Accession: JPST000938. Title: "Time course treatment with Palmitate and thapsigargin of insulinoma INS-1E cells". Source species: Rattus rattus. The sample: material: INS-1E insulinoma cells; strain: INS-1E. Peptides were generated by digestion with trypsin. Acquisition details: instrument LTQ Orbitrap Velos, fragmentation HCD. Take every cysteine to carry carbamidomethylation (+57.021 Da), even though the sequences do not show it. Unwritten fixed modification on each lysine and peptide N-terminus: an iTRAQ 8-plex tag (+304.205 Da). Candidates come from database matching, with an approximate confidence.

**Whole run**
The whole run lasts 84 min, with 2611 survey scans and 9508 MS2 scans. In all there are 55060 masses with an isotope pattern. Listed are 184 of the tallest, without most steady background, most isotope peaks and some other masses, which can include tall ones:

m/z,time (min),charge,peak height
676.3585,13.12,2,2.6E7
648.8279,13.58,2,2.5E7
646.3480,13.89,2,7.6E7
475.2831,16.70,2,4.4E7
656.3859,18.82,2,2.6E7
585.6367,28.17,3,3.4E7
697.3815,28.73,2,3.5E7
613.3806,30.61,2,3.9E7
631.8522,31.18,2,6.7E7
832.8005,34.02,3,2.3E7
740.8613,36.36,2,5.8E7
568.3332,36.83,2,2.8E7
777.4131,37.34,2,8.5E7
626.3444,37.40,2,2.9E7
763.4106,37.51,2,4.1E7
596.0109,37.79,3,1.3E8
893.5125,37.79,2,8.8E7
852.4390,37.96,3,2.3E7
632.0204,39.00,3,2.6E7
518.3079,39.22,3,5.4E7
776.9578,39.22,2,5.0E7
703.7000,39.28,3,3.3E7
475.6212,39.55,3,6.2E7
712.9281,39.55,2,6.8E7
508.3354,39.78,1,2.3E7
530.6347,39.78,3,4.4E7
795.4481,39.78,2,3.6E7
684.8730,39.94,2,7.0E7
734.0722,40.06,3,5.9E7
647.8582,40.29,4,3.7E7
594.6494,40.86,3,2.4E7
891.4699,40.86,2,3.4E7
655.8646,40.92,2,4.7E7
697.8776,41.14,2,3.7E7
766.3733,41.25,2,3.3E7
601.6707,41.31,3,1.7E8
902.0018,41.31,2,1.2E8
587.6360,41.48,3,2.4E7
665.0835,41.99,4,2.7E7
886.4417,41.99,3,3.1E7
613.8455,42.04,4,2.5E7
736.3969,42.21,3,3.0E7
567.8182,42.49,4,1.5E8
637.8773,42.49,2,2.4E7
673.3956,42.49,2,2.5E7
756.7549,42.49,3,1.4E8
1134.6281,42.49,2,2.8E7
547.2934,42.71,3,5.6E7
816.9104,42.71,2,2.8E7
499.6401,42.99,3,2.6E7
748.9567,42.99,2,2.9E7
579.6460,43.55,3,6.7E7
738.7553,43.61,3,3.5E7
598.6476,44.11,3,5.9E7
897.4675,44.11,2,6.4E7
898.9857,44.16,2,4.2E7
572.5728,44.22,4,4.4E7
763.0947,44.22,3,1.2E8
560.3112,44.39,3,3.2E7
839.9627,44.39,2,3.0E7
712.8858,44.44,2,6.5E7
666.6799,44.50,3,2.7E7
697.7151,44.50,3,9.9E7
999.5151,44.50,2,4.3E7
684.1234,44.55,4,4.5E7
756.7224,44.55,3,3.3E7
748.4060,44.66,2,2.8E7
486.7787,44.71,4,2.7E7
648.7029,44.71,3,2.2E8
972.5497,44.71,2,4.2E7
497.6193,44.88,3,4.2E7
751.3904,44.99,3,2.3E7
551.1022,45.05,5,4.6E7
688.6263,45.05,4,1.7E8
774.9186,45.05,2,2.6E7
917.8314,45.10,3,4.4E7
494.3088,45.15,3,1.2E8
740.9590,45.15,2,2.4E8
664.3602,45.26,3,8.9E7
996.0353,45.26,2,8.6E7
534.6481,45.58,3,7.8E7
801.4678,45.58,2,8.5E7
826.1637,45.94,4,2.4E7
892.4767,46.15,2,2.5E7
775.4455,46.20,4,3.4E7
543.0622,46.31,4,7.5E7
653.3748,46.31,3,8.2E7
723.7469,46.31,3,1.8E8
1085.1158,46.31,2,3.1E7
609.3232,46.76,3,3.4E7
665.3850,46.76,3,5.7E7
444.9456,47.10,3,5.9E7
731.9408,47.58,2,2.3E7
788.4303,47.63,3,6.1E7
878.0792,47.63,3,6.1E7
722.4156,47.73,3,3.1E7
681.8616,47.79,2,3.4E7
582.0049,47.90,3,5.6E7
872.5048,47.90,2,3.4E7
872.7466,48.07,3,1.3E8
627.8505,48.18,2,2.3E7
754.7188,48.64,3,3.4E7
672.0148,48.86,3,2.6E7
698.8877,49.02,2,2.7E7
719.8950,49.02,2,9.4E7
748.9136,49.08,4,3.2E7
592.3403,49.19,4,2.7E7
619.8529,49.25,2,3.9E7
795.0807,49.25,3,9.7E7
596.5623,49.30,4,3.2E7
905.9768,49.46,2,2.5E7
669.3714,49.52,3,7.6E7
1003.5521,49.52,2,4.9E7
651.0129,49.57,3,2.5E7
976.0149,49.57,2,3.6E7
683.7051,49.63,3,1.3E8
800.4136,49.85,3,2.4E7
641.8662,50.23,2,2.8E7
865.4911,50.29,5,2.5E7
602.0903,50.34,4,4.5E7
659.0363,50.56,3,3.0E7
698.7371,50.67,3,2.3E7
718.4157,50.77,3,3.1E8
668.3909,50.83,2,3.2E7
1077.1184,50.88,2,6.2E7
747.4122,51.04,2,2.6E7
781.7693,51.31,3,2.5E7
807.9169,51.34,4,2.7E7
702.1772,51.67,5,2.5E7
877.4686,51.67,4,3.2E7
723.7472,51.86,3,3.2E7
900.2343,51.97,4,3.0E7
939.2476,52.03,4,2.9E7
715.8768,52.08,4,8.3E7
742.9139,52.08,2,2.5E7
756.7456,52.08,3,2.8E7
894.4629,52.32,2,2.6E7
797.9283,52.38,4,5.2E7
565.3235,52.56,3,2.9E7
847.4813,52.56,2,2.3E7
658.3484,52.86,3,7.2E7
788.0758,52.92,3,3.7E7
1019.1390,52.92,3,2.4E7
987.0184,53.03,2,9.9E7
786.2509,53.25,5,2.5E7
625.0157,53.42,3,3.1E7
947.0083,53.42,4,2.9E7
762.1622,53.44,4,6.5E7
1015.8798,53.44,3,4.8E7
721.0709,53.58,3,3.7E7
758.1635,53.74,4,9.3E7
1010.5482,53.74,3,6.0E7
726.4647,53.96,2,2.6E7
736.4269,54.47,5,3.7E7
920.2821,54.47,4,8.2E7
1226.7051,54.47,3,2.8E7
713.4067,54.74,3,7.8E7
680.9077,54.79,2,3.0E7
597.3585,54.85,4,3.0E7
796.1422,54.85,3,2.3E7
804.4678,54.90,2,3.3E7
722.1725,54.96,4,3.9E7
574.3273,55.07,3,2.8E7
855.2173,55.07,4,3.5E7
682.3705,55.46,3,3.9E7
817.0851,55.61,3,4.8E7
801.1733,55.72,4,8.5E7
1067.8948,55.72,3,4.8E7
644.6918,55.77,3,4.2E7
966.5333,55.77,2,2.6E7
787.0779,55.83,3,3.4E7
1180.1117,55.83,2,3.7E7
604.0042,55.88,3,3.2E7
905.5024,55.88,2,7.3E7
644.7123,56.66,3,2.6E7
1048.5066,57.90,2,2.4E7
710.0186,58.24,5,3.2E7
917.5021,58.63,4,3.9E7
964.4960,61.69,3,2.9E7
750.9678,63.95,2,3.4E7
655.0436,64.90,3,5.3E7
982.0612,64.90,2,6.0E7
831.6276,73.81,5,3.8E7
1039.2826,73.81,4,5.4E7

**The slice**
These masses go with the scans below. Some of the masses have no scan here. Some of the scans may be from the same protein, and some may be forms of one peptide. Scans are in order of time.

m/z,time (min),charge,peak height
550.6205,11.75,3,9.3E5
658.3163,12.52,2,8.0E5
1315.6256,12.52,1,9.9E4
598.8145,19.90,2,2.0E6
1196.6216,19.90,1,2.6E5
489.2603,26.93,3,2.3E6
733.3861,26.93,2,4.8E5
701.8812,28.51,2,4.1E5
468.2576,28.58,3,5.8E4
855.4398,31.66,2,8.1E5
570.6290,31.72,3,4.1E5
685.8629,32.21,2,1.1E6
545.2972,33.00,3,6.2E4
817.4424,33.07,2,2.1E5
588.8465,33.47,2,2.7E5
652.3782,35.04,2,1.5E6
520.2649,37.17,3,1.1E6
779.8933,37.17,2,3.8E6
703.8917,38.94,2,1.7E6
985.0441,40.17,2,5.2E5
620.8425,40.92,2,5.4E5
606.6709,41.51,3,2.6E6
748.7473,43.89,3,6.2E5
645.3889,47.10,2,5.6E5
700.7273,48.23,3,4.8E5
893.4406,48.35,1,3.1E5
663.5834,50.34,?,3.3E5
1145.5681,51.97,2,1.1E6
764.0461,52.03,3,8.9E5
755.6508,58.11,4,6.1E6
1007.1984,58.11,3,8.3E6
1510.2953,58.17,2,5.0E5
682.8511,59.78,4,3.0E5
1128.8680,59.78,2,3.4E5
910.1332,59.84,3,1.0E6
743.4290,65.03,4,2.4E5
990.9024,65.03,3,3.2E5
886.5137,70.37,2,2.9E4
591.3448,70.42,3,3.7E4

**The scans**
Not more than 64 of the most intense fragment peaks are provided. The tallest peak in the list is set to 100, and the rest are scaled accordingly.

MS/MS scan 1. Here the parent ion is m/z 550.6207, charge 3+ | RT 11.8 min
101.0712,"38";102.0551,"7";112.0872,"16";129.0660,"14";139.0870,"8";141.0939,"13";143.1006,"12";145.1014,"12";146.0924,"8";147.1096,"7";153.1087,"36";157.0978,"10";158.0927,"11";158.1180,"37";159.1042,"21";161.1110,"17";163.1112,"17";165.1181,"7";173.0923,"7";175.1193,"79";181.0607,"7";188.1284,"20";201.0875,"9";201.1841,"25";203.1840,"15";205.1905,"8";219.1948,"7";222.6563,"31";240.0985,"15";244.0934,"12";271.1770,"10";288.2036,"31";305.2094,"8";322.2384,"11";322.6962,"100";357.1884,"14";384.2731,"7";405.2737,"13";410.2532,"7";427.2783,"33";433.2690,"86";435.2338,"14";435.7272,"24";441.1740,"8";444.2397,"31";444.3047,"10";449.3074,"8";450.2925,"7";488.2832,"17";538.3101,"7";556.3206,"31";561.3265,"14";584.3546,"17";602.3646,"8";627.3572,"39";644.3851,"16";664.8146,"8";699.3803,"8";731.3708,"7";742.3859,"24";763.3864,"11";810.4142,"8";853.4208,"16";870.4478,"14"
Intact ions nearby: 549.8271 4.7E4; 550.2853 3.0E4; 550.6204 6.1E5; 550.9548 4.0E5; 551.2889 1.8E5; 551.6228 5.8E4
Fragment annotation: 101.0712 (imm. Q), 102.0551 (imm. E), 112.0872 (imm. R-NH3), 158.0927 (y1-NH3), 173.0923 (internal AE-CO), 175.1193 (y1), 201.0875 (internal AE), 222.6563 (y3²⁺), 244.0934 (internal DQ), 271.1770 (y2-NH3), 288.2036 (y2), 305.2094 (tag ion), 322.6962 (y5²⁺), 357.1884 (internal AER), 405.2737 (a1), 427.2783 (y3-NH3), 433.2690 (b1), 435.2338 (y7-H2O²⁺), 435.7272 (y7-NH3²⁺), 444.2397 (y7²⁺), 444.3047 (y3), 556.3206 (y4-NH3), 561.3265 (b2), 627.3572 (y5-NH3), 644.3851 (y5), 742.3859 (y6-NH3), 763.3864 (b4), 870.4478 (y7-NH3)
Top hit: QQSDQDAERLR (99%)
Protein: Plectin (Plec, P30427, Rattus norvegicus)

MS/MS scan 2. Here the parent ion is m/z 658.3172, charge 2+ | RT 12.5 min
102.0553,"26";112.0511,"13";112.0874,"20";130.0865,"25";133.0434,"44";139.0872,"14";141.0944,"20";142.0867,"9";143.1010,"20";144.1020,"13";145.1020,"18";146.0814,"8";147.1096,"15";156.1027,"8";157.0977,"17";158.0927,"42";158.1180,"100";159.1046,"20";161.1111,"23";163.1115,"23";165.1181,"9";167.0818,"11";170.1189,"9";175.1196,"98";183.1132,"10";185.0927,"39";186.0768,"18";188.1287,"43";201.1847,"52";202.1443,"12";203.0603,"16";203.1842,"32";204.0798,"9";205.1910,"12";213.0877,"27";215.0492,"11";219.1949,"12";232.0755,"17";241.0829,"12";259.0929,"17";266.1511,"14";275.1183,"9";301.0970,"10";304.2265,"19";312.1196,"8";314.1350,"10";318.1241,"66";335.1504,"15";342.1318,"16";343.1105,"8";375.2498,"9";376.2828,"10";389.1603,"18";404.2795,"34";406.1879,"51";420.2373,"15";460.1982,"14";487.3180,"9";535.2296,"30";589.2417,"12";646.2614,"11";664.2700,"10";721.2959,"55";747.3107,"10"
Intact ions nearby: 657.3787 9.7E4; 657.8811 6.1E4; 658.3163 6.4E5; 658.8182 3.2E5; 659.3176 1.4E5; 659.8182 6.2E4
Fragment annotation: 102.0553 (imm. E), 112.0874 (imm. R-NH3), 133.0434 (imm. C(cam)), 158.0927 (y1-NH3), 175.1196 (y1), 318.1241 (y2-NH3), 335.1504 (y2), 376.2828 (a1), 389.1603 (y3-NH3), 404.2795 (b1), 406.1879 (y3), 487.3180 (b2-H2O), 535.2296 (y4), 646.2614 (y5-H2O), 664.2700 (y5), 747.3107 (y6-CH4SO)
Top hit: VTM(+15.99)EEACR (99%)
Protein: Choline-phosphate cytidylyltransferase A (Pcyt1a, P19836, Rattus norvegicus)

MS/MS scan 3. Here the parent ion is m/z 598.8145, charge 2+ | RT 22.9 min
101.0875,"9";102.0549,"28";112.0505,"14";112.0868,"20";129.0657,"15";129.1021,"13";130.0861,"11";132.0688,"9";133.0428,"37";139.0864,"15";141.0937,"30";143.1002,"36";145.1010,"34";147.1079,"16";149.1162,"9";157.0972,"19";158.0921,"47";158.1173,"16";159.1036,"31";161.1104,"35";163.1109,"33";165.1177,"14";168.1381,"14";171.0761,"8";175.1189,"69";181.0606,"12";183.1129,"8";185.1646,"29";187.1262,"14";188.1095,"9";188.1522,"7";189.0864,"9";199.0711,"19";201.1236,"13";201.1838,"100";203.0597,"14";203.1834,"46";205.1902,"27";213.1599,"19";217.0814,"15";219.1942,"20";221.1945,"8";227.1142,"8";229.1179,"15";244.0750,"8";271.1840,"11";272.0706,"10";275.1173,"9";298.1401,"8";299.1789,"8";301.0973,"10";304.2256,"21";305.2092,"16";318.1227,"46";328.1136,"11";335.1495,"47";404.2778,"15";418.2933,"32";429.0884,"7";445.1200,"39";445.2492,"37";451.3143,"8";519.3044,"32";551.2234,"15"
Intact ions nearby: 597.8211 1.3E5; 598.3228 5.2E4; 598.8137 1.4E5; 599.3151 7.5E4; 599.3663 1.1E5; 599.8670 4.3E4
Fragment annotation: 102.0549 (imm. E), 112.0868 (imm. R-NH3), 133.0428 (imm. C(cam)), 158.0921 (y1-NH3), 175.1189 (y1), 305.2092 (tag ion), 318.1227 (y2-NH3), 335.1495 (y2), 418.2933 (b1), 551.2234 (y4)
Top hit: LVESECR (85%)
Protein: Thioredoxin domain-containing protein 17 (Txndc17, B0K010, Rattus norvegicus)

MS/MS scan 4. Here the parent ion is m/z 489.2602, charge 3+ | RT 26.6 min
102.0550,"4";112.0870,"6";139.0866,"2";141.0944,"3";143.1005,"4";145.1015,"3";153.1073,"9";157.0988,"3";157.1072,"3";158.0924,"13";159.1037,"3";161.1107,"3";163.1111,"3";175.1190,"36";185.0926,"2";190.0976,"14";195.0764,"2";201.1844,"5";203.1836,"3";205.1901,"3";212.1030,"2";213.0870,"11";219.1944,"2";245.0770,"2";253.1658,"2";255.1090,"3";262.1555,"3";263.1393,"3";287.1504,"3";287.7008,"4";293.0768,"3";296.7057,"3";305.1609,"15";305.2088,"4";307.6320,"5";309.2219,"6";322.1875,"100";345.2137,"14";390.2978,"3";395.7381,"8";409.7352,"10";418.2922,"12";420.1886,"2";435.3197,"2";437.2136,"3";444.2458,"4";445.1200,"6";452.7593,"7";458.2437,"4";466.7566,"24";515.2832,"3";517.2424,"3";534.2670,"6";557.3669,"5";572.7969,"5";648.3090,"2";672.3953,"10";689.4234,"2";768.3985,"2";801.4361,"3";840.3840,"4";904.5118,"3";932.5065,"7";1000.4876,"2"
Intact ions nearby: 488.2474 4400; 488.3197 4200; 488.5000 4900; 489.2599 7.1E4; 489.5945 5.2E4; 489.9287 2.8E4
Fragment annotation: 102.0550 (imm. E), 112.0870 (imm. R-NH3), 157.1072 (y1-H2O), 158.0924 (y1-NH3), 175.1190 (y1), 185.0926 (internal PD-CO), 212.1030 (internal NP), 213.0870 (internal PD), 245.0770 (internal DE), 287.7008 (b2²⁺), 305.1609 (y2-NH3), 305.2088 (tag ion), 322.1875 (y2), 345.2137 (b3²⁺), 390.2978 (a1), 409.7352 (b4²⁺), 418.2922 (b1), 420.1886 (y3-NH3), 437.2136 (y3), 458.2437 (b5-NH3²⁺), 466.7566 (b5²⁺), 515.2832 (b6²⁺), 517.2424 (y4-NH3), 534.2670 (y4), 557.3669 (b2-NH3), 572.7969 (b7²⁺), 648.3090 (y5), 672.3953 (b3-NH3), 689.4234 (b3), 801.4361 (b4-NH3), 904.5118 (a5), 932.5065 (b5)
Top hit: LRDENPDFR (99%)
Protein: Fatty acyl-CoA reductase 1 (Far1, Q66H50, Rattus norvegicus)

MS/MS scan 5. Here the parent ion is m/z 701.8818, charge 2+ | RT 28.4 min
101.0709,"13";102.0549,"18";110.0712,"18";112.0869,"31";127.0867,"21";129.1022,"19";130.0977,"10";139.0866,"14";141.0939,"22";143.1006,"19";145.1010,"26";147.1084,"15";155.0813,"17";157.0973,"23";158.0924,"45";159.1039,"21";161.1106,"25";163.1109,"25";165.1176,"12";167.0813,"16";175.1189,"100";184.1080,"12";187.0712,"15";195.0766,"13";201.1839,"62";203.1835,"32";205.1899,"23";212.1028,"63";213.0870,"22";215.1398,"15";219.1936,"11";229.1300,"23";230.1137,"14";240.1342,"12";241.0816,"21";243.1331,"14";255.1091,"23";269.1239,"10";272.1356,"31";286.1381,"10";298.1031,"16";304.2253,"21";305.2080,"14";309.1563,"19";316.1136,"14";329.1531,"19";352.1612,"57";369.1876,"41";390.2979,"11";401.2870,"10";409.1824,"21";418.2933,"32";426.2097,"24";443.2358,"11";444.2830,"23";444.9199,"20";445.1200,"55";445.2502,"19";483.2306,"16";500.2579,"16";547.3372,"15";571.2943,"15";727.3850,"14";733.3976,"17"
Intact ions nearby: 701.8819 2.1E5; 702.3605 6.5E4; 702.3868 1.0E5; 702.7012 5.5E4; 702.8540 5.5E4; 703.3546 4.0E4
Fragment annotation: 102.0549 (imm. E), 112.0869 (imm. R-NH3), 158.0924 (y1-NH3), 175.1189 (y1), 212.1028 (internal GGP), 269.1239 (internal GPN), 272.1356 (y2-NH3), 286.1381 (internal EGV), 298.1031 (internal EEG-H2O), 305.2080 (tag ion), 316.1136 (internal EEG), 369.1876 (y3-NH3), 390.2979 (a1), 418.2933 (b1), 426.2097 (y4-NH3), 443.2358 (y4), 483.2306 (y5-NH3), 500.2579 (y5), 547.3372 (b2), 571.2943 (y6), 727.3850 (y8), 733.3976 (b4)
Top hit: LEEGVAGGPNR (99%)
Protein: Transcription factor 25 (Tcf25, D3ZC46, Rattus norvegicus)

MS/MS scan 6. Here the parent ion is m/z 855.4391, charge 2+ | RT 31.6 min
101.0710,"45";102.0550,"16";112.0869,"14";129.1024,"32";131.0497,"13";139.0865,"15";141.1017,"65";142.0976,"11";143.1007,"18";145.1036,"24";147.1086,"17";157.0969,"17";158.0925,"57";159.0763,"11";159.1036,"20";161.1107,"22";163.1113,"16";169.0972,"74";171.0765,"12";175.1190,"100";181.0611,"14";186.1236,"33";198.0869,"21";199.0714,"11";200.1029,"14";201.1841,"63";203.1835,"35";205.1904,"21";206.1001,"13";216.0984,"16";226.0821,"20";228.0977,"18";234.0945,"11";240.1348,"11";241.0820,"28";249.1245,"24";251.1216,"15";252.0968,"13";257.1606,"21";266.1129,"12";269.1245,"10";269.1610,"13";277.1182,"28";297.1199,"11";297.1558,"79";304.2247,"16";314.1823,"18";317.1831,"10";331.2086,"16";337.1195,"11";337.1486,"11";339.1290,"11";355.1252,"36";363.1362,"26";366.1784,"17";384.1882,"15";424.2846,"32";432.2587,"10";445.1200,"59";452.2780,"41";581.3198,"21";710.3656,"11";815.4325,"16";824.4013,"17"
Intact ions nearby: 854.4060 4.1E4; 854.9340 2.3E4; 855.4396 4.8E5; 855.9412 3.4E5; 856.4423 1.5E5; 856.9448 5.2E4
Fragment annotation: 101.0710 (imm. Q), 102.0550 (imm. E), 112.0869 (imm. R-NH3), 158.0925 (y1-NH3), 175.1190 (y1), 240.1348 (internal APA), 257.1606 (y2-NH3), 297.1558 (internal PAQ), 314.1823 (y3-NH3), 331.2086 (y3), 384.1882 (internal PAQS), 424.2846 (a1), 432.2587 (y4), 452.2780 (b1), 581.3198 (b2), 710.3656 (b3), 815.4325 (y8), 824.4013 (b4)
Top hit: FEENAPAQSTGVR (99%)
Protein: F-actin monooxygenase (Mical3, A0A8I6A4K7, Rattus norvegicus)

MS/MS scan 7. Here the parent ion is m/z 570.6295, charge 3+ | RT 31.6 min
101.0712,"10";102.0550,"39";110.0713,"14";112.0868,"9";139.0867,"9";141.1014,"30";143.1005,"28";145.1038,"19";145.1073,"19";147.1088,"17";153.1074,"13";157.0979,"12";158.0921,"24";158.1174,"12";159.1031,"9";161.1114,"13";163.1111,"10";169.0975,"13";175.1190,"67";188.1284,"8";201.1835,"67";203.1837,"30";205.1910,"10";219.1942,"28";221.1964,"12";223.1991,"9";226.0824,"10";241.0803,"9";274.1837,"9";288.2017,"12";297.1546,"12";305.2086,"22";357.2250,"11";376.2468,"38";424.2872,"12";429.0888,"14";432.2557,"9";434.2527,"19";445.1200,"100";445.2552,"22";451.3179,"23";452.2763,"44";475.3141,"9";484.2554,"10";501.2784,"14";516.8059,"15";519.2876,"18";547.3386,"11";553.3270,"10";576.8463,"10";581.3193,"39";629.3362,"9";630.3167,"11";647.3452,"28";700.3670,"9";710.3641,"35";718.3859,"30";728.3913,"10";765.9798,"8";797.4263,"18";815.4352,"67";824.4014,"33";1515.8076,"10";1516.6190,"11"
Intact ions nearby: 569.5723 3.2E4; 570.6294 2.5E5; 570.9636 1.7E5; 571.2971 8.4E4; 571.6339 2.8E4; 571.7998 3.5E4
Same neutral mass as scan 6, in a different charge state and at about the same time. The peaks in common include scan 6's b1, b2, b3, b4, y1, y4 and y8.
Fragment annotation: 101.0712 (imm. Q), 102.0550 (imm. E), 112.0868 (imm. R-NH3), 158.0921 (y1-NH3), 175.1190 (y1), 274.1837 (y2), 297.1546 (internal PAQ), 305.2086 (tag ion), 424.2872 (a1), 432.2557 (y4), 452.2763 (b1), 501.2784 (y5-H2O), 519.2876 (y5), 553.3270 (a2), 581.3193 (b2), 629.3362 (y6-H2O), 630.3167 (y6-NH3), 647.3452 (y6), 700.3670 (y7-H2O), 710.3641 (b3), 718.3859 (y7), 797.4263 (y8-H2O), 815.4352 (y8), 824.4014 (b4)
Top hit: FEENAPAQSTGVR (99%)
Protein: F-actin monooxygenase (Mical3, A0A8I6A4K7, Rattus norvegicus)

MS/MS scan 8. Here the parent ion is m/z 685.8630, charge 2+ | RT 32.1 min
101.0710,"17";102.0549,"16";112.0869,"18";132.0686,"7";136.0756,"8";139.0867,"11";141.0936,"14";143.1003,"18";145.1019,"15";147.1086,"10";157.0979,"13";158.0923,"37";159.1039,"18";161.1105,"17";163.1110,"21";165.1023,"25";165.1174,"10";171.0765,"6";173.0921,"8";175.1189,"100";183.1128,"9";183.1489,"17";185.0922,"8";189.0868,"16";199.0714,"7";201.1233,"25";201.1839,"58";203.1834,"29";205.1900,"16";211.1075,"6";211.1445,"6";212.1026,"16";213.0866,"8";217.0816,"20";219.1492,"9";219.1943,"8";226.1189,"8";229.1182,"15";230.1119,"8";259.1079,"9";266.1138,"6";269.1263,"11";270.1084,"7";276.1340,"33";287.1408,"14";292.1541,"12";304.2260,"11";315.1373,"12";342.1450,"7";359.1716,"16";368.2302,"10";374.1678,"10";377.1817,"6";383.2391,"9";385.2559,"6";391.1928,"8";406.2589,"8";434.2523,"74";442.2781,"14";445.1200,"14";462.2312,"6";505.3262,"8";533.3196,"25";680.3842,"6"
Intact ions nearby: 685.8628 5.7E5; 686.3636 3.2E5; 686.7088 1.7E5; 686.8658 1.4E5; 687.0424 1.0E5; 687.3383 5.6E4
Fragment annotation: 101.0710 (imm. Q), 102.0549 (imm. E), 112.0869 (imm. R-NH3), 158.0923 (y1-NH3), 175.1189 (y1), 287.1408 (y2-NH3), 359.1716 (internal FQT-H2O), 374.1678 (y3-NH3), 377.1817 (internal FQT), 391.1928 (y3), 406.2589 (a1), 434.2523 (b1), 462.2312 (y4), 505.3262 (a2), 533.3196 (b2), 680.3842 (b3)
Top hit: EVFQTASER (99%)
Protein: MMS19 nucleotide excision repair protein (Mms19, M0R6T4, Rattus norvegicus)

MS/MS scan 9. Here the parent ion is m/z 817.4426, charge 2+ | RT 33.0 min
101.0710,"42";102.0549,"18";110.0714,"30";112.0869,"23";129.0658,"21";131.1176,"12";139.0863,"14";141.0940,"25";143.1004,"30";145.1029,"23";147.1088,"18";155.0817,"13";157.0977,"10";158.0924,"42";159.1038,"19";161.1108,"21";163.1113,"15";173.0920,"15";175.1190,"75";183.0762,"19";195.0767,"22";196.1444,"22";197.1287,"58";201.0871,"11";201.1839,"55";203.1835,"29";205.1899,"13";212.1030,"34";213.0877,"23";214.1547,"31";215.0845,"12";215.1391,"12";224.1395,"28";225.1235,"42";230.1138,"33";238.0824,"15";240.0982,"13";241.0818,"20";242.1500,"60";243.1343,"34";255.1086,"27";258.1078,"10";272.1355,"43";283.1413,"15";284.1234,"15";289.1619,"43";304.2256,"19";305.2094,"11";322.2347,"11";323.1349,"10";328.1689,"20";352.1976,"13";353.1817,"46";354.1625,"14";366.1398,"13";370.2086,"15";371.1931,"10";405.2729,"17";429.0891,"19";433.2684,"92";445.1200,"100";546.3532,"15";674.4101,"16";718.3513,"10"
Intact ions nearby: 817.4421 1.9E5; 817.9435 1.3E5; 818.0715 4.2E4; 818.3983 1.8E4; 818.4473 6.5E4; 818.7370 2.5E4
Fragment annotation: 101.0710 (imm. Q), 102.0549 (imm. E), 112.0869 (imm. R-NH3), 158.0924 (y1-NH3), 175.1190 (y1), 272.1355 (y2-NH3), 289.1619 (y2), 305.2094 (tag ion), 353.1817 (internal QLE-H2O), 371.1931 (internal QLE), 405.2729 (a1), 433.2684 (b1), 546.3532 (b2), 674.4101 (b3), 718.3513 (y6)
Top hit: QLQLEATQENR (99%)
Protein: Rho guanine nucleotide exchange factor 5 (Arhgef5, E9PT59, Rattus norvegicus)

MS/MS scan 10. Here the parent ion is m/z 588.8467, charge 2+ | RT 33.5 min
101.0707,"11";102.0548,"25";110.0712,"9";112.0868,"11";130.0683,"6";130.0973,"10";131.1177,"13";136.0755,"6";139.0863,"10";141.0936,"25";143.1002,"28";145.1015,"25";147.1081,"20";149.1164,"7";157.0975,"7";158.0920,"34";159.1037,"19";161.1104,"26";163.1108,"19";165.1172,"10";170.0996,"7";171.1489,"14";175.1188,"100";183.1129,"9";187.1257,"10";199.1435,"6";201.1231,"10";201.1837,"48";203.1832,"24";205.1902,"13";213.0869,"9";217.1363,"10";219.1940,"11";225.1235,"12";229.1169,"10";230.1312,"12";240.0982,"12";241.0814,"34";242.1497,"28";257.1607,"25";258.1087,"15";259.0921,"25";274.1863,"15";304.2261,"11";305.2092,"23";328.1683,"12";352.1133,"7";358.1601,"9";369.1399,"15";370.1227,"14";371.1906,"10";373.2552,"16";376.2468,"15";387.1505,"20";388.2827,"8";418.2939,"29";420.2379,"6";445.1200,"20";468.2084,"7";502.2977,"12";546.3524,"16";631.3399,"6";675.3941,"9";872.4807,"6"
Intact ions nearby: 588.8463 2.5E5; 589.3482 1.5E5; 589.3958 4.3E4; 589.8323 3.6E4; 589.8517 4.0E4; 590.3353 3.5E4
Fragment annotation: 101.0707 (imm. Q), 102.0548 (imm. E), 112.0868 (imm. R-NH3), 158.0920 (y1-NH3), 175.1188 (y1), 257.1607 (y2-NH3), 274.1863 (y2), 305.2092 (tag ion), 358.1601 (internal EEV), 369.1399 (internal QEE-H2O), 373.2552 (y3), 387.1505 (internal QEE), 418.2939 (b1), 502.2977 (y4), 546.3524 (b2), 631.3399 (y5), 675.3941 (b3)
Top hit: LQEEVVR (90%)
Protein: IQ motif containing GTPase activating protein 3 (Iqgap3, D3ZCS4, Rattus norvegicus)

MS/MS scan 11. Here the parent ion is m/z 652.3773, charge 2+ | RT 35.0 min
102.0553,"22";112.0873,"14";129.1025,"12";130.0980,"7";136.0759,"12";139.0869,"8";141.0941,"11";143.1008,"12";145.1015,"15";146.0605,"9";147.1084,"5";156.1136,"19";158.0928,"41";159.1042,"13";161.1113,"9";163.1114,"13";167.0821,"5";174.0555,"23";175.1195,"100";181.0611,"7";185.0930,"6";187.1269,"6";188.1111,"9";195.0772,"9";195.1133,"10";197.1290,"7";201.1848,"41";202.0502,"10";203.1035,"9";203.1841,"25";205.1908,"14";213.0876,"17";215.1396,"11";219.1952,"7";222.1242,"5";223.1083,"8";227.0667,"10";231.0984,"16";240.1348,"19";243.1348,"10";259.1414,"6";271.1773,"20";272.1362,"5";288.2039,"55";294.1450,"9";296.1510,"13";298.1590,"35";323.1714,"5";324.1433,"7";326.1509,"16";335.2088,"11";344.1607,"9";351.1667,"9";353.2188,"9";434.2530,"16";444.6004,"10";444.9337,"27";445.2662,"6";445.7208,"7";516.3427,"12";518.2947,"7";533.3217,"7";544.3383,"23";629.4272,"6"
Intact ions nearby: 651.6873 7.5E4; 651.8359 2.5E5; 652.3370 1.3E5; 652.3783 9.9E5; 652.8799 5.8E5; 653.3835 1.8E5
Fragment annotation: no ion series assigned
Top hit: unidentified

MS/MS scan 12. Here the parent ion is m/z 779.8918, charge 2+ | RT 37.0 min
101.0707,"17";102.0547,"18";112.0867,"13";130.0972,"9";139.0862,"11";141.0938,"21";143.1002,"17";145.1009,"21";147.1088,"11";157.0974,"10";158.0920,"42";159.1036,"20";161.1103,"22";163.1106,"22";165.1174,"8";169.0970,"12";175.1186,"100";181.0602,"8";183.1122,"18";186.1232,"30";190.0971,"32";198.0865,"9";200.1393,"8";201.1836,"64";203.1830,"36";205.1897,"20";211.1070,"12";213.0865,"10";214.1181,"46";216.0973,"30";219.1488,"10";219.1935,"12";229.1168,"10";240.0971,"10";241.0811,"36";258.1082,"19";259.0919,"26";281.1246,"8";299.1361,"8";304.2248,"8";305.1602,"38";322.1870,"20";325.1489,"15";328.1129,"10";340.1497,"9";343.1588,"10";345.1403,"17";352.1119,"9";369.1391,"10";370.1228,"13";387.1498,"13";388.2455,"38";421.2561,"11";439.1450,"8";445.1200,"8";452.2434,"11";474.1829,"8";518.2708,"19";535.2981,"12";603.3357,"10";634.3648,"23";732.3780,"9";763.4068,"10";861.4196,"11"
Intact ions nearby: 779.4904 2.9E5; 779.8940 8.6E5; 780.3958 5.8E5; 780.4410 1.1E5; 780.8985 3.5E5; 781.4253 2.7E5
Fragment annotation: 101.0707 (imm. Q), 102.0547 (imm. E), 112.0867 (imm. R-NH3), 158.0920 (y1-NH3), 175.1186 (y1), 305.1602 (y2-NH3), 322.1870 (y2), 325.1489 (internal EVN-H2O), 343.1588 (internal EVN), 345.1403 (internal SQE), 369.1391 (internal QEE-H2O), 387.1498 (internal QEE), 421.2561 (y3), 452.2434 (b1), 474.1829 (internal SQEE), 518.2708 (y4-NH3), 535.2981 (y4), 603.3357 (b3-CH4SO), 634.3648 (y5), 732.3780 (b4-CH4SO), 763.4068 (y6), 861.4196 (b5-CH4SO)
Top hit: M(+15.99)SQEEVNVFR (99%)
Protein: Probable ATP-dependent RNA helicase DDX46 (Ddx46, Q62780, Rattus norvegicus)

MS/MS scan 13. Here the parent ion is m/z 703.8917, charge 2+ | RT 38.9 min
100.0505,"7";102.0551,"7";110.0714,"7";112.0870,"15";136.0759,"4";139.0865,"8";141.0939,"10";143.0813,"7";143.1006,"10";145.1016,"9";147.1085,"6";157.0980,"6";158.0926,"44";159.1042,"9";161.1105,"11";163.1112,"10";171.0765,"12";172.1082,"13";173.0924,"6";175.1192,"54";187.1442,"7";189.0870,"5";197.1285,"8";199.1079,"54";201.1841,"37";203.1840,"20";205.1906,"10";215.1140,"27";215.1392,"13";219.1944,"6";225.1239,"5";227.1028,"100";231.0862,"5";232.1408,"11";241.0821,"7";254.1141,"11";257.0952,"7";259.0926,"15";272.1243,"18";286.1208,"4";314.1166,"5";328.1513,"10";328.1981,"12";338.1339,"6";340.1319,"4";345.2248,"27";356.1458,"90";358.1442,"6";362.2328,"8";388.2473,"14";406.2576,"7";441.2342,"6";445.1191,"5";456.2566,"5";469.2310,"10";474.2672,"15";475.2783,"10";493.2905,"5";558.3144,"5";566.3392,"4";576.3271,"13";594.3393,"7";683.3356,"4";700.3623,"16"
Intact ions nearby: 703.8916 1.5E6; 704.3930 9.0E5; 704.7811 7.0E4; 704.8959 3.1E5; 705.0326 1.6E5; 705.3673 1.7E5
Fragment annotation: 102.0551 (imm. E), 112.0870 (imm. R-NH3), 158.0926 (y1-NH3), 175.1192 (y1), 215.1140 (y2-NH3), 232.1408 (y2), 328.1981 (y3-NH3), 338.1339 (internal PEE-H2O), 345.2248 (y3), 356.1458 (internal PEE), 406.2576 (b1), 441.2342 (internal TIPE), 456.2566 (y4-H2O), 469.2310 (internal IPEE), 474.2672 (y4), 475.2783 (b2-H2O), 493.2905 (b2), 566.3392 (a3), 576.3271 (b3-H2O), 594.3393 (b3), 683.3356 (y6-NH3), 700.3623 (y6)
Top hit: TSTIPEELGR (99%)
Protein: Probable phospholipid-transporting ATPase IIB (Atp9b, D4ABB8, Rattus norvegicus)

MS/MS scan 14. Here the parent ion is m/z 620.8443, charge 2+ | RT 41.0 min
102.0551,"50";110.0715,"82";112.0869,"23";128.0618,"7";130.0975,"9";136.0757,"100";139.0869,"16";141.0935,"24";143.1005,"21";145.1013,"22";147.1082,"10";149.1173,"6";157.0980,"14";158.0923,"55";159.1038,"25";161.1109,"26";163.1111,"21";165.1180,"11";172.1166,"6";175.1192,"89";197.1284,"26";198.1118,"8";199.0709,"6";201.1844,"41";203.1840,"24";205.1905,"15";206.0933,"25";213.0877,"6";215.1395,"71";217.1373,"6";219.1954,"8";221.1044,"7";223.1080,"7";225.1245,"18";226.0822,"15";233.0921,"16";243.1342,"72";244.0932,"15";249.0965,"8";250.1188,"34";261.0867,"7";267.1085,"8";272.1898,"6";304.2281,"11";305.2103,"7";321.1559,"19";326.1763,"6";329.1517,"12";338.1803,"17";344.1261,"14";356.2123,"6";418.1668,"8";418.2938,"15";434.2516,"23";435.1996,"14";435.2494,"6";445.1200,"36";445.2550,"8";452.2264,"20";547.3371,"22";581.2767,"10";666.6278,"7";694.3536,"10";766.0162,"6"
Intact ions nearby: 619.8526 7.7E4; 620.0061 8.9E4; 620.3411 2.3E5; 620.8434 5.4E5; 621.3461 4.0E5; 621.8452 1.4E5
Fragment annotation: 102.0551 (imm. E), 112.0869 (imm. R-NH3), 136.0757 (imm. Y), 158.0923 (y1-NH3), 175.1192 (y1), 305.2103 (tag ion), 321.1559 (y2-NH3), 338.1803 (y2), 418.2938 (b1), 435.1996 (y3-NH3), 452.2264 (y3), 547.3371 (b2), 581.2767 (y4), 694.3536 (y5)
Top hit: IELENYR (99%)
Protein: F-actin monooxygenase (Mical3, A0A8I6A4K7, Rattus norvegicus)

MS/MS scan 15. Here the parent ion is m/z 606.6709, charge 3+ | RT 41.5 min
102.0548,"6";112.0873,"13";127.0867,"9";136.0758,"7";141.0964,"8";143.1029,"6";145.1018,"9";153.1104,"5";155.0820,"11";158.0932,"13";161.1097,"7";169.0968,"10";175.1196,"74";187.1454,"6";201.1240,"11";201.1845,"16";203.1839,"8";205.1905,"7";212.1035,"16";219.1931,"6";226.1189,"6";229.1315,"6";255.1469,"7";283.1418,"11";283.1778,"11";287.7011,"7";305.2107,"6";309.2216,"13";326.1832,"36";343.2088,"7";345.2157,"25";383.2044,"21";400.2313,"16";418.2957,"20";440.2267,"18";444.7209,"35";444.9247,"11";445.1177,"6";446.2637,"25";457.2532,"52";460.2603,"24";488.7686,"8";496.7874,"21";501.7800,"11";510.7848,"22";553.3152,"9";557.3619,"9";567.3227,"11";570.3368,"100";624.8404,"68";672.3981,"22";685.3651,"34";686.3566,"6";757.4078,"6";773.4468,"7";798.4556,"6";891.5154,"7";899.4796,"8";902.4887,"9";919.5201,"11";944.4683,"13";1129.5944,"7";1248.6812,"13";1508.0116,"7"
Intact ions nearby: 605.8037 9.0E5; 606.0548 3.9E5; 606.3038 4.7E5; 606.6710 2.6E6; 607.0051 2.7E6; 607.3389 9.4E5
Fragment annotation: 102.0548 (imm. E), 112.0873 (imm. R-NH3), 127.0867 (internal GP-CO), 155.0820 (internal GP), 158.0932 (y1-NH3), 169.0968 (internal PA), 175.1196 (y1), 212.1035 (internal GGP), 226.1189 (internal GPA), 229.1315 (y5²⁺), 283.1418 (internal GGPA), 287.7011 (b2²⁺), 305.2107 (tag ion), 326.1832 (y3-NH3), 343.2088 (y3), 345.2157 (b3²⁺), 383.2044 (y4-NH3), 400.2313 (y4), 418.2957 (b1), 440.2267 (y5-NH3), 457.2532 (y5), 460.2603 (b5²⁺), 501.7800 (b6-H2O²⁺), 510.7848 (b6²⁺), 553.3152 (y6-NH3), 557.3619 (b2-NH3), 567.3227 (b7²⁺), 570.3368 (y6), 624.8404 (b8²⁺), 672.3981 (b3-NH3), 685.3651 (y7), 686.3566 (y7 M+1), 773.4468 (b4-NH3), 798.4556 (y8), 891.5154 (a5), 899.4796 (y9), 902.4887 (b5-NH3), 919.5201 (b5), 1129.5944 (y11), 1248.6812 (b8)
Top hit: LRDTETLDLGGPAR (99%)
Protein: Pre-mRNA-splicing factor ATP-dependent RNA helicase DHX16 (Dhx16, A0A9K3Y7B8, Rattus norvegicus)

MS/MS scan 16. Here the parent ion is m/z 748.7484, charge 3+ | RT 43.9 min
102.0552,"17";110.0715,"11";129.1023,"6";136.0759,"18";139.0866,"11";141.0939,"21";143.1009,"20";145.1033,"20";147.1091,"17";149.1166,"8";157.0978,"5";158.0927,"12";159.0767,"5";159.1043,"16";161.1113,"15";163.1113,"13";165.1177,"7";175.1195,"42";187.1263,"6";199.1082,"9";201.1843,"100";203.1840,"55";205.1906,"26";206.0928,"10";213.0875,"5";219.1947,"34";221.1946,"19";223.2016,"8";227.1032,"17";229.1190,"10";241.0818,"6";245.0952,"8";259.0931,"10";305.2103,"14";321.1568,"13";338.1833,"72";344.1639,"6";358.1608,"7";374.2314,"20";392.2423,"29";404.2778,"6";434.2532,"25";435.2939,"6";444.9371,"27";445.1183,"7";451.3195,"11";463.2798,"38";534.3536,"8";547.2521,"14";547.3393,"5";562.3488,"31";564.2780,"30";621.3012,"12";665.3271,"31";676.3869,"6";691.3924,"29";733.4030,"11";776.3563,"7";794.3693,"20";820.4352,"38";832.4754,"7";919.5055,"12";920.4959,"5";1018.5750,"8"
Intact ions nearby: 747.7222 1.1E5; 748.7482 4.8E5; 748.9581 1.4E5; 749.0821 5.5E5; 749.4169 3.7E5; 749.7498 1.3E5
Fragment annotation: 102.0552 (imm. E), 136.0759 (imm. Y), 158.0927 (y1-NH3), 175.1195 (y1), 199.1082 (internal TP), 227.1032 (internal PE), 229.1190 (internal VE), 241.0818 (internal EE-H2O), 259.0931 (internal EE), 305.2103 (tag ion), 321.1568 (y2-NH3), 338.1833 (y2), 358.1608 (internal VEE), 392.2423 (b1), 463.2798 (b2), 534.3536 (a3), 547.2521 (y4-NH3), 562.3488 (b3), 564.2780 (y4), 665.3271 (y5), 691.3924 (b4), 776.3563 (y6-H2O), 794.3693 (y6), 820.4352 (b5), 832.4754 (b10-NH3²⁺), 919.5055 (b6), 920.4959 (b6 M+1), 1018.5750 (b7)
Top hit: SAVEEVVKETPEYR (99%)
Protein: E3 ubiquitin protein ligase (Rnf20, D3ZYQ9, Rattus norvegicus)

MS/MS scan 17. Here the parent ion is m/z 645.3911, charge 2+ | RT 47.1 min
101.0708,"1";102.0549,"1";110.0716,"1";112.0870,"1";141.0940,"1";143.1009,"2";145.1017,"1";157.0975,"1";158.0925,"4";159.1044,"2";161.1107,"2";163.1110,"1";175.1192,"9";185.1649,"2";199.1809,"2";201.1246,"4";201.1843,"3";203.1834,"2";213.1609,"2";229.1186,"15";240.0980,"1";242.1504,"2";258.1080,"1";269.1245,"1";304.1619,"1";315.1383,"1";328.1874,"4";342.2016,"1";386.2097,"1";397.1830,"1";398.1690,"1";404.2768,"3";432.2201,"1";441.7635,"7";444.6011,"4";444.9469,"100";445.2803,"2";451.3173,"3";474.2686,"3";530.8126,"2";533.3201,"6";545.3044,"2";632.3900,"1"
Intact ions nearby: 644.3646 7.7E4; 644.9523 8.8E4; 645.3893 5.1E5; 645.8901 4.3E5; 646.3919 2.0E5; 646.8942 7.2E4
Fragment annotation: 101.0708 (imm. Q), 102.0549 (imm. E), 112.0870 (imm. R-NH3), 158.0925 (y1-NH3), 175.1192 (y1), 304.1619 (y2), 404.2768 (b1), 432.2201 (y3), 533.3201 (b2), 545.3044 (y4), 632.3900 (b3)
Top hit: VEVIIQER (90%)
Protein: Coiled-coil domain-containing protein 174 (Ccdc174, Q5PQS7, Rattus norvegicus)

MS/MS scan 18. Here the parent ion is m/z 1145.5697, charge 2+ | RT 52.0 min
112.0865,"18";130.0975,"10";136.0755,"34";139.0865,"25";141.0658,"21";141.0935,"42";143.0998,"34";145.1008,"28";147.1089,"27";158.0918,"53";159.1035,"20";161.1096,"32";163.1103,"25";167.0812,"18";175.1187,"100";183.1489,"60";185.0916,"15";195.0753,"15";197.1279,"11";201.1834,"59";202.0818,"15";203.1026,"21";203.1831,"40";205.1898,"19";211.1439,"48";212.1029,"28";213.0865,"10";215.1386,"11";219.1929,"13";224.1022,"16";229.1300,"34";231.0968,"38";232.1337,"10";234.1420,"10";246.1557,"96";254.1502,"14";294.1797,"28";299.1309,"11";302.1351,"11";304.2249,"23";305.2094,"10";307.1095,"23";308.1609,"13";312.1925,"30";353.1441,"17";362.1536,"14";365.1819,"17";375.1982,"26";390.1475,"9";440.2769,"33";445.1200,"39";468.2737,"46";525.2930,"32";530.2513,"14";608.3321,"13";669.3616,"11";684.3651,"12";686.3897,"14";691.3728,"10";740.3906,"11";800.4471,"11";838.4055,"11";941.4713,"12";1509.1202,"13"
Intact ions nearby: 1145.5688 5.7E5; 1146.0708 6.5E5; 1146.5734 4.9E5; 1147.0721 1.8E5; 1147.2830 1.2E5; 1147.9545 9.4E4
Fragment annotation: 112.0865 (imm. R-NH3), 136.0755 (imm. Y), 158.0918 (y1-NH3), 175.1187 (y1), 229.1300 (y2-NH3), 246.1557 (y2), 294.1797 (internal PLT-H2O), 299.1309 (internal SNP), 302.1351 (internal TEA), 305.2094 (tag ion), 312.1925 (internal PLT), 375.1982 (y3), 440.2769 (a1), 468.2737 (b1), 525.2930 (b2), 608.3321 (b3-CH4SO), 669.3616 (y6-NH3), 686.3897 (y6)
Top hit: YGM(+15.99)TEIGM(+15.99)ALSNPLTEAR (90%)
Protein: Acyl-CoA synthetase family member 3 (Acsf3, D3ZUX7, Rattus norvegicus)

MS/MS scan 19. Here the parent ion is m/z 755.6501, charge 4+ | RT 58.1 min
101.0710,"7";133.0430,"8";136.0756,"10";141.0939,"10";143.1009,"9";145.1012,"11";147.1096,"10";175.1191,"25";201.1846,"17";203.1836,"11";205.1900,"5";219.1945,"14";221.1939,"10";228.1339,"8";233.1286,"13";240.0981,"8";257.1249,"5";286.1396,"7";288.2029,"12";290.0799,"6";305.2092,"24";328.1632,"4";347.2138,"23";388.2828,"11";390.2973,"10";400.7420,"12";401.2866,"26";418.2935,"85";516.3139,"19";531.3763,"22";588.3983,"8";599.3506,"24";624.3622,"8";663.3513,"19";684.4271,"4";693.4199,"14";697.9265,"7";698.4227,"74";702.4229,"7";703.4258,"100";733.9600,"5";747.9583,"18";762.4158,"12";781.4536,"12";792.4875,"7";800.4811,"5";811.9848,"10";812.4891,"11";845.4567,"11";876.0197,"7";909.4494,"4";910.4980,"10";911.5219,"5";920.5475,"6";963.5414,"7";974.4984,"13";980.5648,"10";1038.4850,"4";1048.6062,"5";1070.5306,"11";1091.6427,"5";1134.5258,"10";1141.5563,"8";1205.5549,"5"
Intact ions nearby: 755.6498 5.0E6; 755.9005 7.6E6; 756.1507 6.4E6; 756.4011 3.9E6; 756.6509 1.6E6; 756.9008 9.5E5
Fragment annotation: 101.0710 (imm. Q), 133.0430 (imm. C(cam)), 136.0756 (imm. Y), 175.1191 (y1), 228.1339 (internal VQ), 257.1249 (internal QQ), 286.1396 (internal IGD), 288.2029 (y2), 290.0799 (internal CE), 305.2092 (tag ion), 328.1632 (internal QQA), 390.2973 (a1), 401.2866 (y3), 418.2935 (b1), 516.3139 (y4), 531.3763 (b2), 588.3983 (b3), 599.3506 (y5-CH4SO), 663.3513 (y5), 693.4199 (internal PYK), 698.4227 (b7²⁺), 703.4258 (b4), 747.9583 (b8²⁺), 762.4158 (y6), 792.4875 (internal PYKV), 800.4811 (b5), 811.9848 (b9²⁺), 812.4891 (b9²⁺ M+1), 845.4567 (y7-CH4SO), 876.0197 (b10²⁺), 909.4494 (y7), 911.5219 (b11²⁺), 920.5475 (internal PYKVQ), 963.5414 (b6), 974.4984 (y8-CH4SO), 1038.4850 (y8), 1048.6062 (internal PYKVQQ), 1134.5258 (y9-CH4SO), 1205.5549 (y10-CH4SO)
Top hit: IIGDPYKVQQACEM(+15.99)VM(+15.99)DILR (99%)
Protein: Far upstream element-binding protein 2 (Khsrp, Q99PF5, Rattus norvegicus)

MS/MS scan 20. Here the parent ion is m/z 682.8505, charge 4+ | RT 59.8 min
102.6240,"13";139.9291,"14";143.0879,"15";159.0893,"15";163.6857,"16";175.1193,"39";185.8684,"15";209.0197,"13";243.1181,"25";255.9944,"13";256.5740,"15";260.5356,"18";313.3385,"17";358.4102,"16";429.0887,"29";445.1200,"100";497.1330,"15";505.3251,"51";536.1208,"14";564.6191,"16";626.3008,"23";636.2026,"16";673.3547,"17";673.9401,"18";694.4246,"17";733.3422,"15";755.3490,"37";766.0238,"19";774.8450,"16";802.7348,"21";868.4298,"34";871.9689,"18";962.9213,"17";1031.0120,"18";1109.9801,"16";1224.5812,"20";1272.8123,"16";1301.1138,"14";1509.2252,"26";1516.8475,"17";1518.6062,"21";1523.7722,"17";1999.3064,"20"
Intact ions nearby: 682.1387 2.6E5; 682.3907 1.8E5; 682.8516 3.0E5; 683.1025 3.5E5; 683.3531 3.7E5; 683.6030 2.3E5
Fragment annotation: 175.1193 (y1), 505.3251 (b2), 564.6191 (y15³⁺), 626.3008 (y5), 755.3490 (y6), 868.4298 (y7), 1224.5812 (y10), 1523.7722 (y13)
Top hit: SLVESGCPASIVNELIENAHER (90%)
Protein: E3 ubiquitin-protein ligase NRDP1 (Rnf41, G3V930, Rattus norvegicus)

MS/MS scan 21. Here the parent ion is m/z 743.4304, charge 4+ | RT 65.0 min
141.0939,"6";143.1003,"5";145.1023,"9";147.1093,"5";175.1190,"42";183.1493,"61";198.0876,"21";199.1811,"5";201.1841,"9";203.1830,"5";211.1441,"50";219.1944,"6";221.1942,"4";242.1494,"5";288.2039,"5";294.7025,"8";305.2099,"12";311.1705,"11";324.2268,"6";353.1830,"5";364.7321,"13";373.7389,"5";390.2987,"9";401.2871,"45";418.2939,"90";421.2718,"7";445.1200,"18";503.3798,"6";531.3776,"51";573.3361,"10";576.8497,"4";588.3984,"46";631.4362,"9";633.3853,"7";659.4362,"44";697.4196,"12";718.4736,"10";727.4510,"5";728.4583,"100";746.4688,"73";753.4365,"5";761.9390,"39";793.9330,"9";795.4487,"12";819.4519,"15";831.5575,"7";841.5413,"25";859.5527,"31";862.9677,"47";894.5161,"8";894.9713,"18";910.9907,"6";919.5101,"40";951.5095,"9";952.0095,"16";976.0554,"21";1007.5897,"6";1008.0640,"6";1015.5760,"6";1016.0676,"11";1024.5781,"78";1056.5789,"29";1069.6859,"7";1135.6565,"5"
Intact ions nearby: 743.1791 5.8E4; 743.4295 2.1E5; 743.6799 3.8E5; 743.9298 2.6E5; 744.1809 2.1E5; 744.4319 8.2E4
Fragment annotation: 175.1190 (y1), 183.1493 (internal LP-CO), 211.1441 (internal LP), 242.1494 (internal QL), 288.2039 (y2), 305.2099 (tag ion), 324.2268 (internal LPL), 390.2987 (a1), 401.2871 (y3), 418.2939 (b1), 503.3798 (a2), 531.3776 (b2), 573.3361 (y5), 588.3984 (b3), 631.4362 (a4), 659.4362 (b4), 718.4736 (a5), 728.4583 (b5-H2O), 746.4688 (b5), 761.9390 (y13-CH4SO²⁺), 793.9330 (y13²⁺), 831.5575 (a6), 841.5413 (b6-H2O), 859.5527 (b6), 862.9677 (y15-CH4SO²⁺), 894.9713 (y15²⁺), 919.5101 (y16-CH4SO²⁺), 951.5095 (y16²⁺), 952.0095 (y16²⁺ M+1), 976.0554 (y17-CH4SO²⁺), 1008.0640 (y17²⁺), 1024.5781 (y18-CH4SO²⁺), 1056.5789 (y18²⁺), 1069.6859 (b8)
Top hit: LLGASLPLLSDEQLQLVM(+15.99)RGDLIR (99%)
Protein: Myb-binding protein 1A (Mybbp1a, O35821, Rattus norvegicus)

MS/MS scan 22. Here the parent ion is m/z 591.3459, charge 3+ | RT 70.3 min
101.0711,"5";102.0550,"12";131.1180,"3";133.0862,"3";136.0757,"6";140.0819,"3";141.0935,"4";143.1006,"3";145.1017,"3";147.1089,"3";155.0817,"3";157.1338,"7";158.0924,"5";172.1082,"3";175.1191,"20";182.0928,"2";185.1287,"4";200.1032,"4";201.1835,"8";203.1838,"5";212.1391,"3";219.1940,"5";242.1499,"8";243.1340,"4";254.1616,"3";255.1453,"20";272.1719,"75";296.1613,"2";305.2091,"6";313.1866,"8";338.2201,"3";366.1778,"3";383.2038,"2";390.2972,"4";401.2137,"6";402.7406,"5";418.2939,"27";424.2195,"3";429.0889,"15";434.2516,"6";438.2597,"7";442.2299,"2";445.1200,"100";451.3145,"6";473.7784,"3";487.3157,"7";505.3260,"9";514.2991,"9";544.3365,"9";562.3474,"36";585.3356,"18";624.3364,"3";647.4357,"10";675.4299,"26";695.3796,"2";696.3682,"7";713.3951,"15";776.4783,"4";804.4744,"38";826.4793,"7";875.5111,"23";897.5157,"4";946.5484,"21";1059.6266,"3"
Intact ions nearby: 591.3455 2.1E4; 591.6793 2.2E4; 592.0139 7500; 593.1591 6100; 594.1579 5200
Fragment annotation: 101.0711 (imm. Q), 102.0550 (imm. E), 157.1338 (internal AL-CO), 158.0924 (y1-NH3), 172.1082 (internal QA-CO), 175.1191 (y1), 185.1287 (internal AL), 200.1032 (internal QA), 242.1499 (internal LQ), 243.1340 (internal LE), 254.1616 (y2-H2O), 255.1453 (y2-NH3), 272.1719 (y2), 305.2091 (tag ion), 313.1866 (internal ALQ), 383.2038 (y3-H2O), 390.2972 (a1), 401.2137 (y3), 418.2939 (b1), 442.2299 (internal QALE), 487.3157 (b2-H2O), 505.3260 (b2), 514.2991 (y4), 544.3365 (b3-H2O), 562.3474 (b3), 585.3356 (y5), 647.4357 (a4), 675.4299 (b4), 695.3796 (y6-H2O), 696.3682 (y6-NH3), 713.3951 (y6), 776.4783 (a5), 804.4744 (b5), 826.4793 (y7), 875.5111 (b6), 897.5157 (y8), 946.5484 (b7), 1059.6266 (b8)
Top hit: LSGLEAALQALEPR (99%)
Protein: Spectrin, beta, non-erythrocytic 4 (Sptbn4, A0A0G2K677, Rattus norvegicus)

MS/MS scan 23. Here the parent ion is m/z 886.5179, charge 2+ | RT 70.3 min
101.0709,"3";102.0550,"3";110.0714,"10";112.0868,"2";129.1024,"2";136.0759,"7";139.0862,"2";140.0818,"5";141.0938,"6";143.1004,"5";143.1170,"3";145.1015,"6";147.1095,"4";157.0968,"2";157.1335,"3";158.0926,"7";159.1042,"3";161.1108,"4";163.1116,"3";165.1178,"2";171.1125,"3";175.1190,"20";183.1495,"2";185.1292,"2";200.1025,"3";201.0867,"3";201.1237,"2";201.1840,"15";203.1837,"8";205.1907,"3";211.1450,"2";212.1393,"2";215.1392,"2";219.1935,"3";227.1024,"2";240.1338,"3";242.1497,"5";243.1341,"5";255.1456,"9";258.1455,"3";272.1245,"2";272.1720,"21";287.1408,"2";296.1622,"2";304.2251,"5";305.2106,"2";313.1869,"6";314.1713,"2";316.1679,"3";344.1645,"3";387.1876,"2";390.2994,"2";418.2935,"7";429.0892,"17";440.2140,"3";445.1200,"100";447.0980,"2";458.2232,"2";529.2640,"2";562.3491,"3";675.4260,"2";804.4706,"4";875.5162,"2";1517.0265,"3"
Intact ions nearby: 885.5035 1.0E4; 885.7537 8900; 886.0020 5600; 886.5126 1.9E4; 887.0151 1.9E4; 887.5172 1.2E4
Same neutral mass as scan 22, in a different charge state and at about the same time. The peaks in common include that scan's b1, b3, b4, b5, b6, y1 and y2.
Fragment annotation: 101.0709 (imm. Q), 102.0550 (imm. E), 112.0868 (imm. R-NH3), 158.0926 (y1-NH3), 175.1190 (y1), 240.1338 (internal SGL-H2O), 255.1456 (y2-NH3), 258.1455 (internal SGL), 272.1245 (internal EAA), 272.1720 (y2), 296.1622 (internal LEA-H2O), 305.2106 (tag ion), 313.1869 (internal ALQ), 314.1713 (internal LEA), 387.1876 (internal SGLE), 390.2994 (a1), 418.2935 (b1), 562.3491 (b3), 675.4260 (b4), 804.4706 (b5), 875.5162 (b6)
Top hit: LSGLEAALQALEPR (90%)
Protein: Spectrin, beta, non-erythrocytic 4 (Sptbn4, A0A0G2K677, Rattus norvegicus)

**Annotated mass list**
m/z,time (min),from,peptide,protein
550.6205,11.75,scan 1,QQSDQDAERLR,Plec
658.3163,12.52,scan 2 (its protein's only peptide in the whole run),VTM(+15.99)EEACR,Pcyt1a (rests on one peptide)
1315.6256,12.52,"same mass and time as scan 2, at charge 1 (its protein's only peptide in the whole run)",VTM(+15.99)EEACR,Pcyt1a (rests on one peptide)
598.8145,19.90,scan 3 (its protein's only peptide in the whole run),LVESECR,Txndc17 (rests on one peptide)
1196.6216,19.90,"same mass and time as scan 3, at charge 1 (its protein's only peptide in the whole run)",LVESECR,Txndc17 (rests on one peptide)
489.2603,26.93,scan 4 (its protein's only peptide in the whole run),LRDENPDFR,Far1 (rests on one peptide)
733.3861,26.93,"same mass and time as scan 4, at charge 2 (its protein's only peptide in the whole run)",LRDENPDFR,Far1 (rests on one peptide)
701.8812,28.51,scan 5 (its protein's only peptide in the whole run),LEEGVAGGPNR,Tcf25 (rests on one peptide)
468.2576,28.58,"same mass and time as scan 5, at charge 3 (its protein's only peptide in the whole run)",LEEGVAGGPNR,Tcf25 (rests on one peptide)
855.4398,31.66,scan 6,FEENAPAQSTGVR,Mical3
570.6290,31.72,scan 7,FEENAPAQSTGVR,Mical3
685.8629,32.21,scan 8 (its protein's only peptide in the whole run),EVFQTASER,Mms19 (rests on one peptide)
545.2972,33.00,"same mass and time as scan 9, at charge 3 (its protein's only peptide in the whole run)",QLQLEATQENR,Arhgef5 (rests on one peptide)
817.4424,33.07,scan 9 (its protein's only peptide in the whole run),QLQLEATQENR,Arhgef5 (rests on one peptide)
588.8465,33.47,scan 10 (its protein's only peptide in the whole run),LQEEVVR,Iqgap3 (rests on one peptide)
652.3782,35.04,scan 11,unassigned,-
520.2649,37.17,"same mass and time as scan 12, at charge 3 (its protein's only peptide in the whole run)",M(+15.99)SQEEVNVFR,Ddx46 (rests on one peptide)
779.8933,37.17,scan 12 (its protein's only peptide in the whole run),M(+15.99)SQEEVNVFR,Ddx46 (rests on one peptide)
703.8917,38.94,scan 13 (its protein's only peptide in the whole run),TSTIPEELGR,Atp9b (rests on one peptide)
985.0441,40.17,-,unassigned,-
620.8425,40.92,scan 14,IELENYR,Mical3
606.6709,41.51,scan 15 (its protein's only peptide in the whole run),LRDTETLDLGGPAR,Dhx16 (rests on one peptide)
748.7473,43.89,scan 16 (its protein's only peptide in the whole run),SAVEEVVKETPEYR,Rnf20 (rests on one peptide)
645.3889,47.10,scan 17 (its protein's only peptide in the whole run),VEVIIQER,Ccdc174 (rests on one peptide)
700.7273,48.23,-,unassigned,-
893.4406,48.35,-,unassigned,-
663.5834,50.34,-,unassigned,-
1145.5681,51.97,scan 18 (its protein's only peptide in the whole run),YGM(+15.99)TEIGM(+15.99)ALSNPLTEAR,Acsf3 (rests on one peptide)
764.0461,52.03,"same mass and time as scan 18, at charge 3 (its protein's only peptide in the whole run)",YGM(+15.99)TEIGM(+15.99)ALSNPLTEAR,Acsf3 (rests on one peptide)
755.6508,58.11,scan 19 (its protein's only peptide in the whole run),IIGDPYKVQQACEM(+15.99)VM(+15.99)DILR,Khsrp (rests on one peptide)
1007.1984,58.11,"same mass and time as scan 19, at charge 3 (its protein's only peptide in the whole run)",IIGDPYKVQQACEM(+15.99)VM(+15.99)DILR,Khsrp (rests on one peptide)
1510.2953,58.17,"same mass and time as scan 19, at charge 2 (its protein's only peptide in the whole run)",IIGDPYKVQQACEM(+15.99)VM(+15.99)DILR,Khsrp (rests on one peptide)
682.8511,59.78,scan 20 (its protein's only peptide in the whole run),SLVESGCPASIVNELIENAHER,Rnf41 (rests on one peptide)
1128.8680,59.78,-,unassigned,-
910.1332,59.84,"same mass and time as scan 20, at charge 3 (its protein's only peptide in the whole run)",SLVESGCPASIVNELIENAHER,Rnf41 (rests on one peptide)
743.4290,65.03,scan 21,LLGASLPLLSDEQLQLVM(+15.99)RGDLIR,Mybbp1a
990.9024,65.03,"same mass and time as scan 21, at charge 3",LLGASLPLLSDEQLQLVM(+15.99)RGDLIR,Mybbp1a
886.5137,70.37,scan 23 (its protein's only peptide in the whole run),LSGLEAALQALEPR,Sptbn4 (rests on one peptide)
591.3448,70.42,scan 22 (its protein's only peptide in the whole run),LSGLEAALQALEPR,Sptbn4 (rests on one peptide)

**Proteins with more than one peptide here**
- Scans 6, 7 and 14: 2 peptides of F-actin monooxygenase (Mical3, A0A8I6A4K7, Rattus norvegicus). These scans cover residues 733-745 and 1043-1049 of its 2200 residues.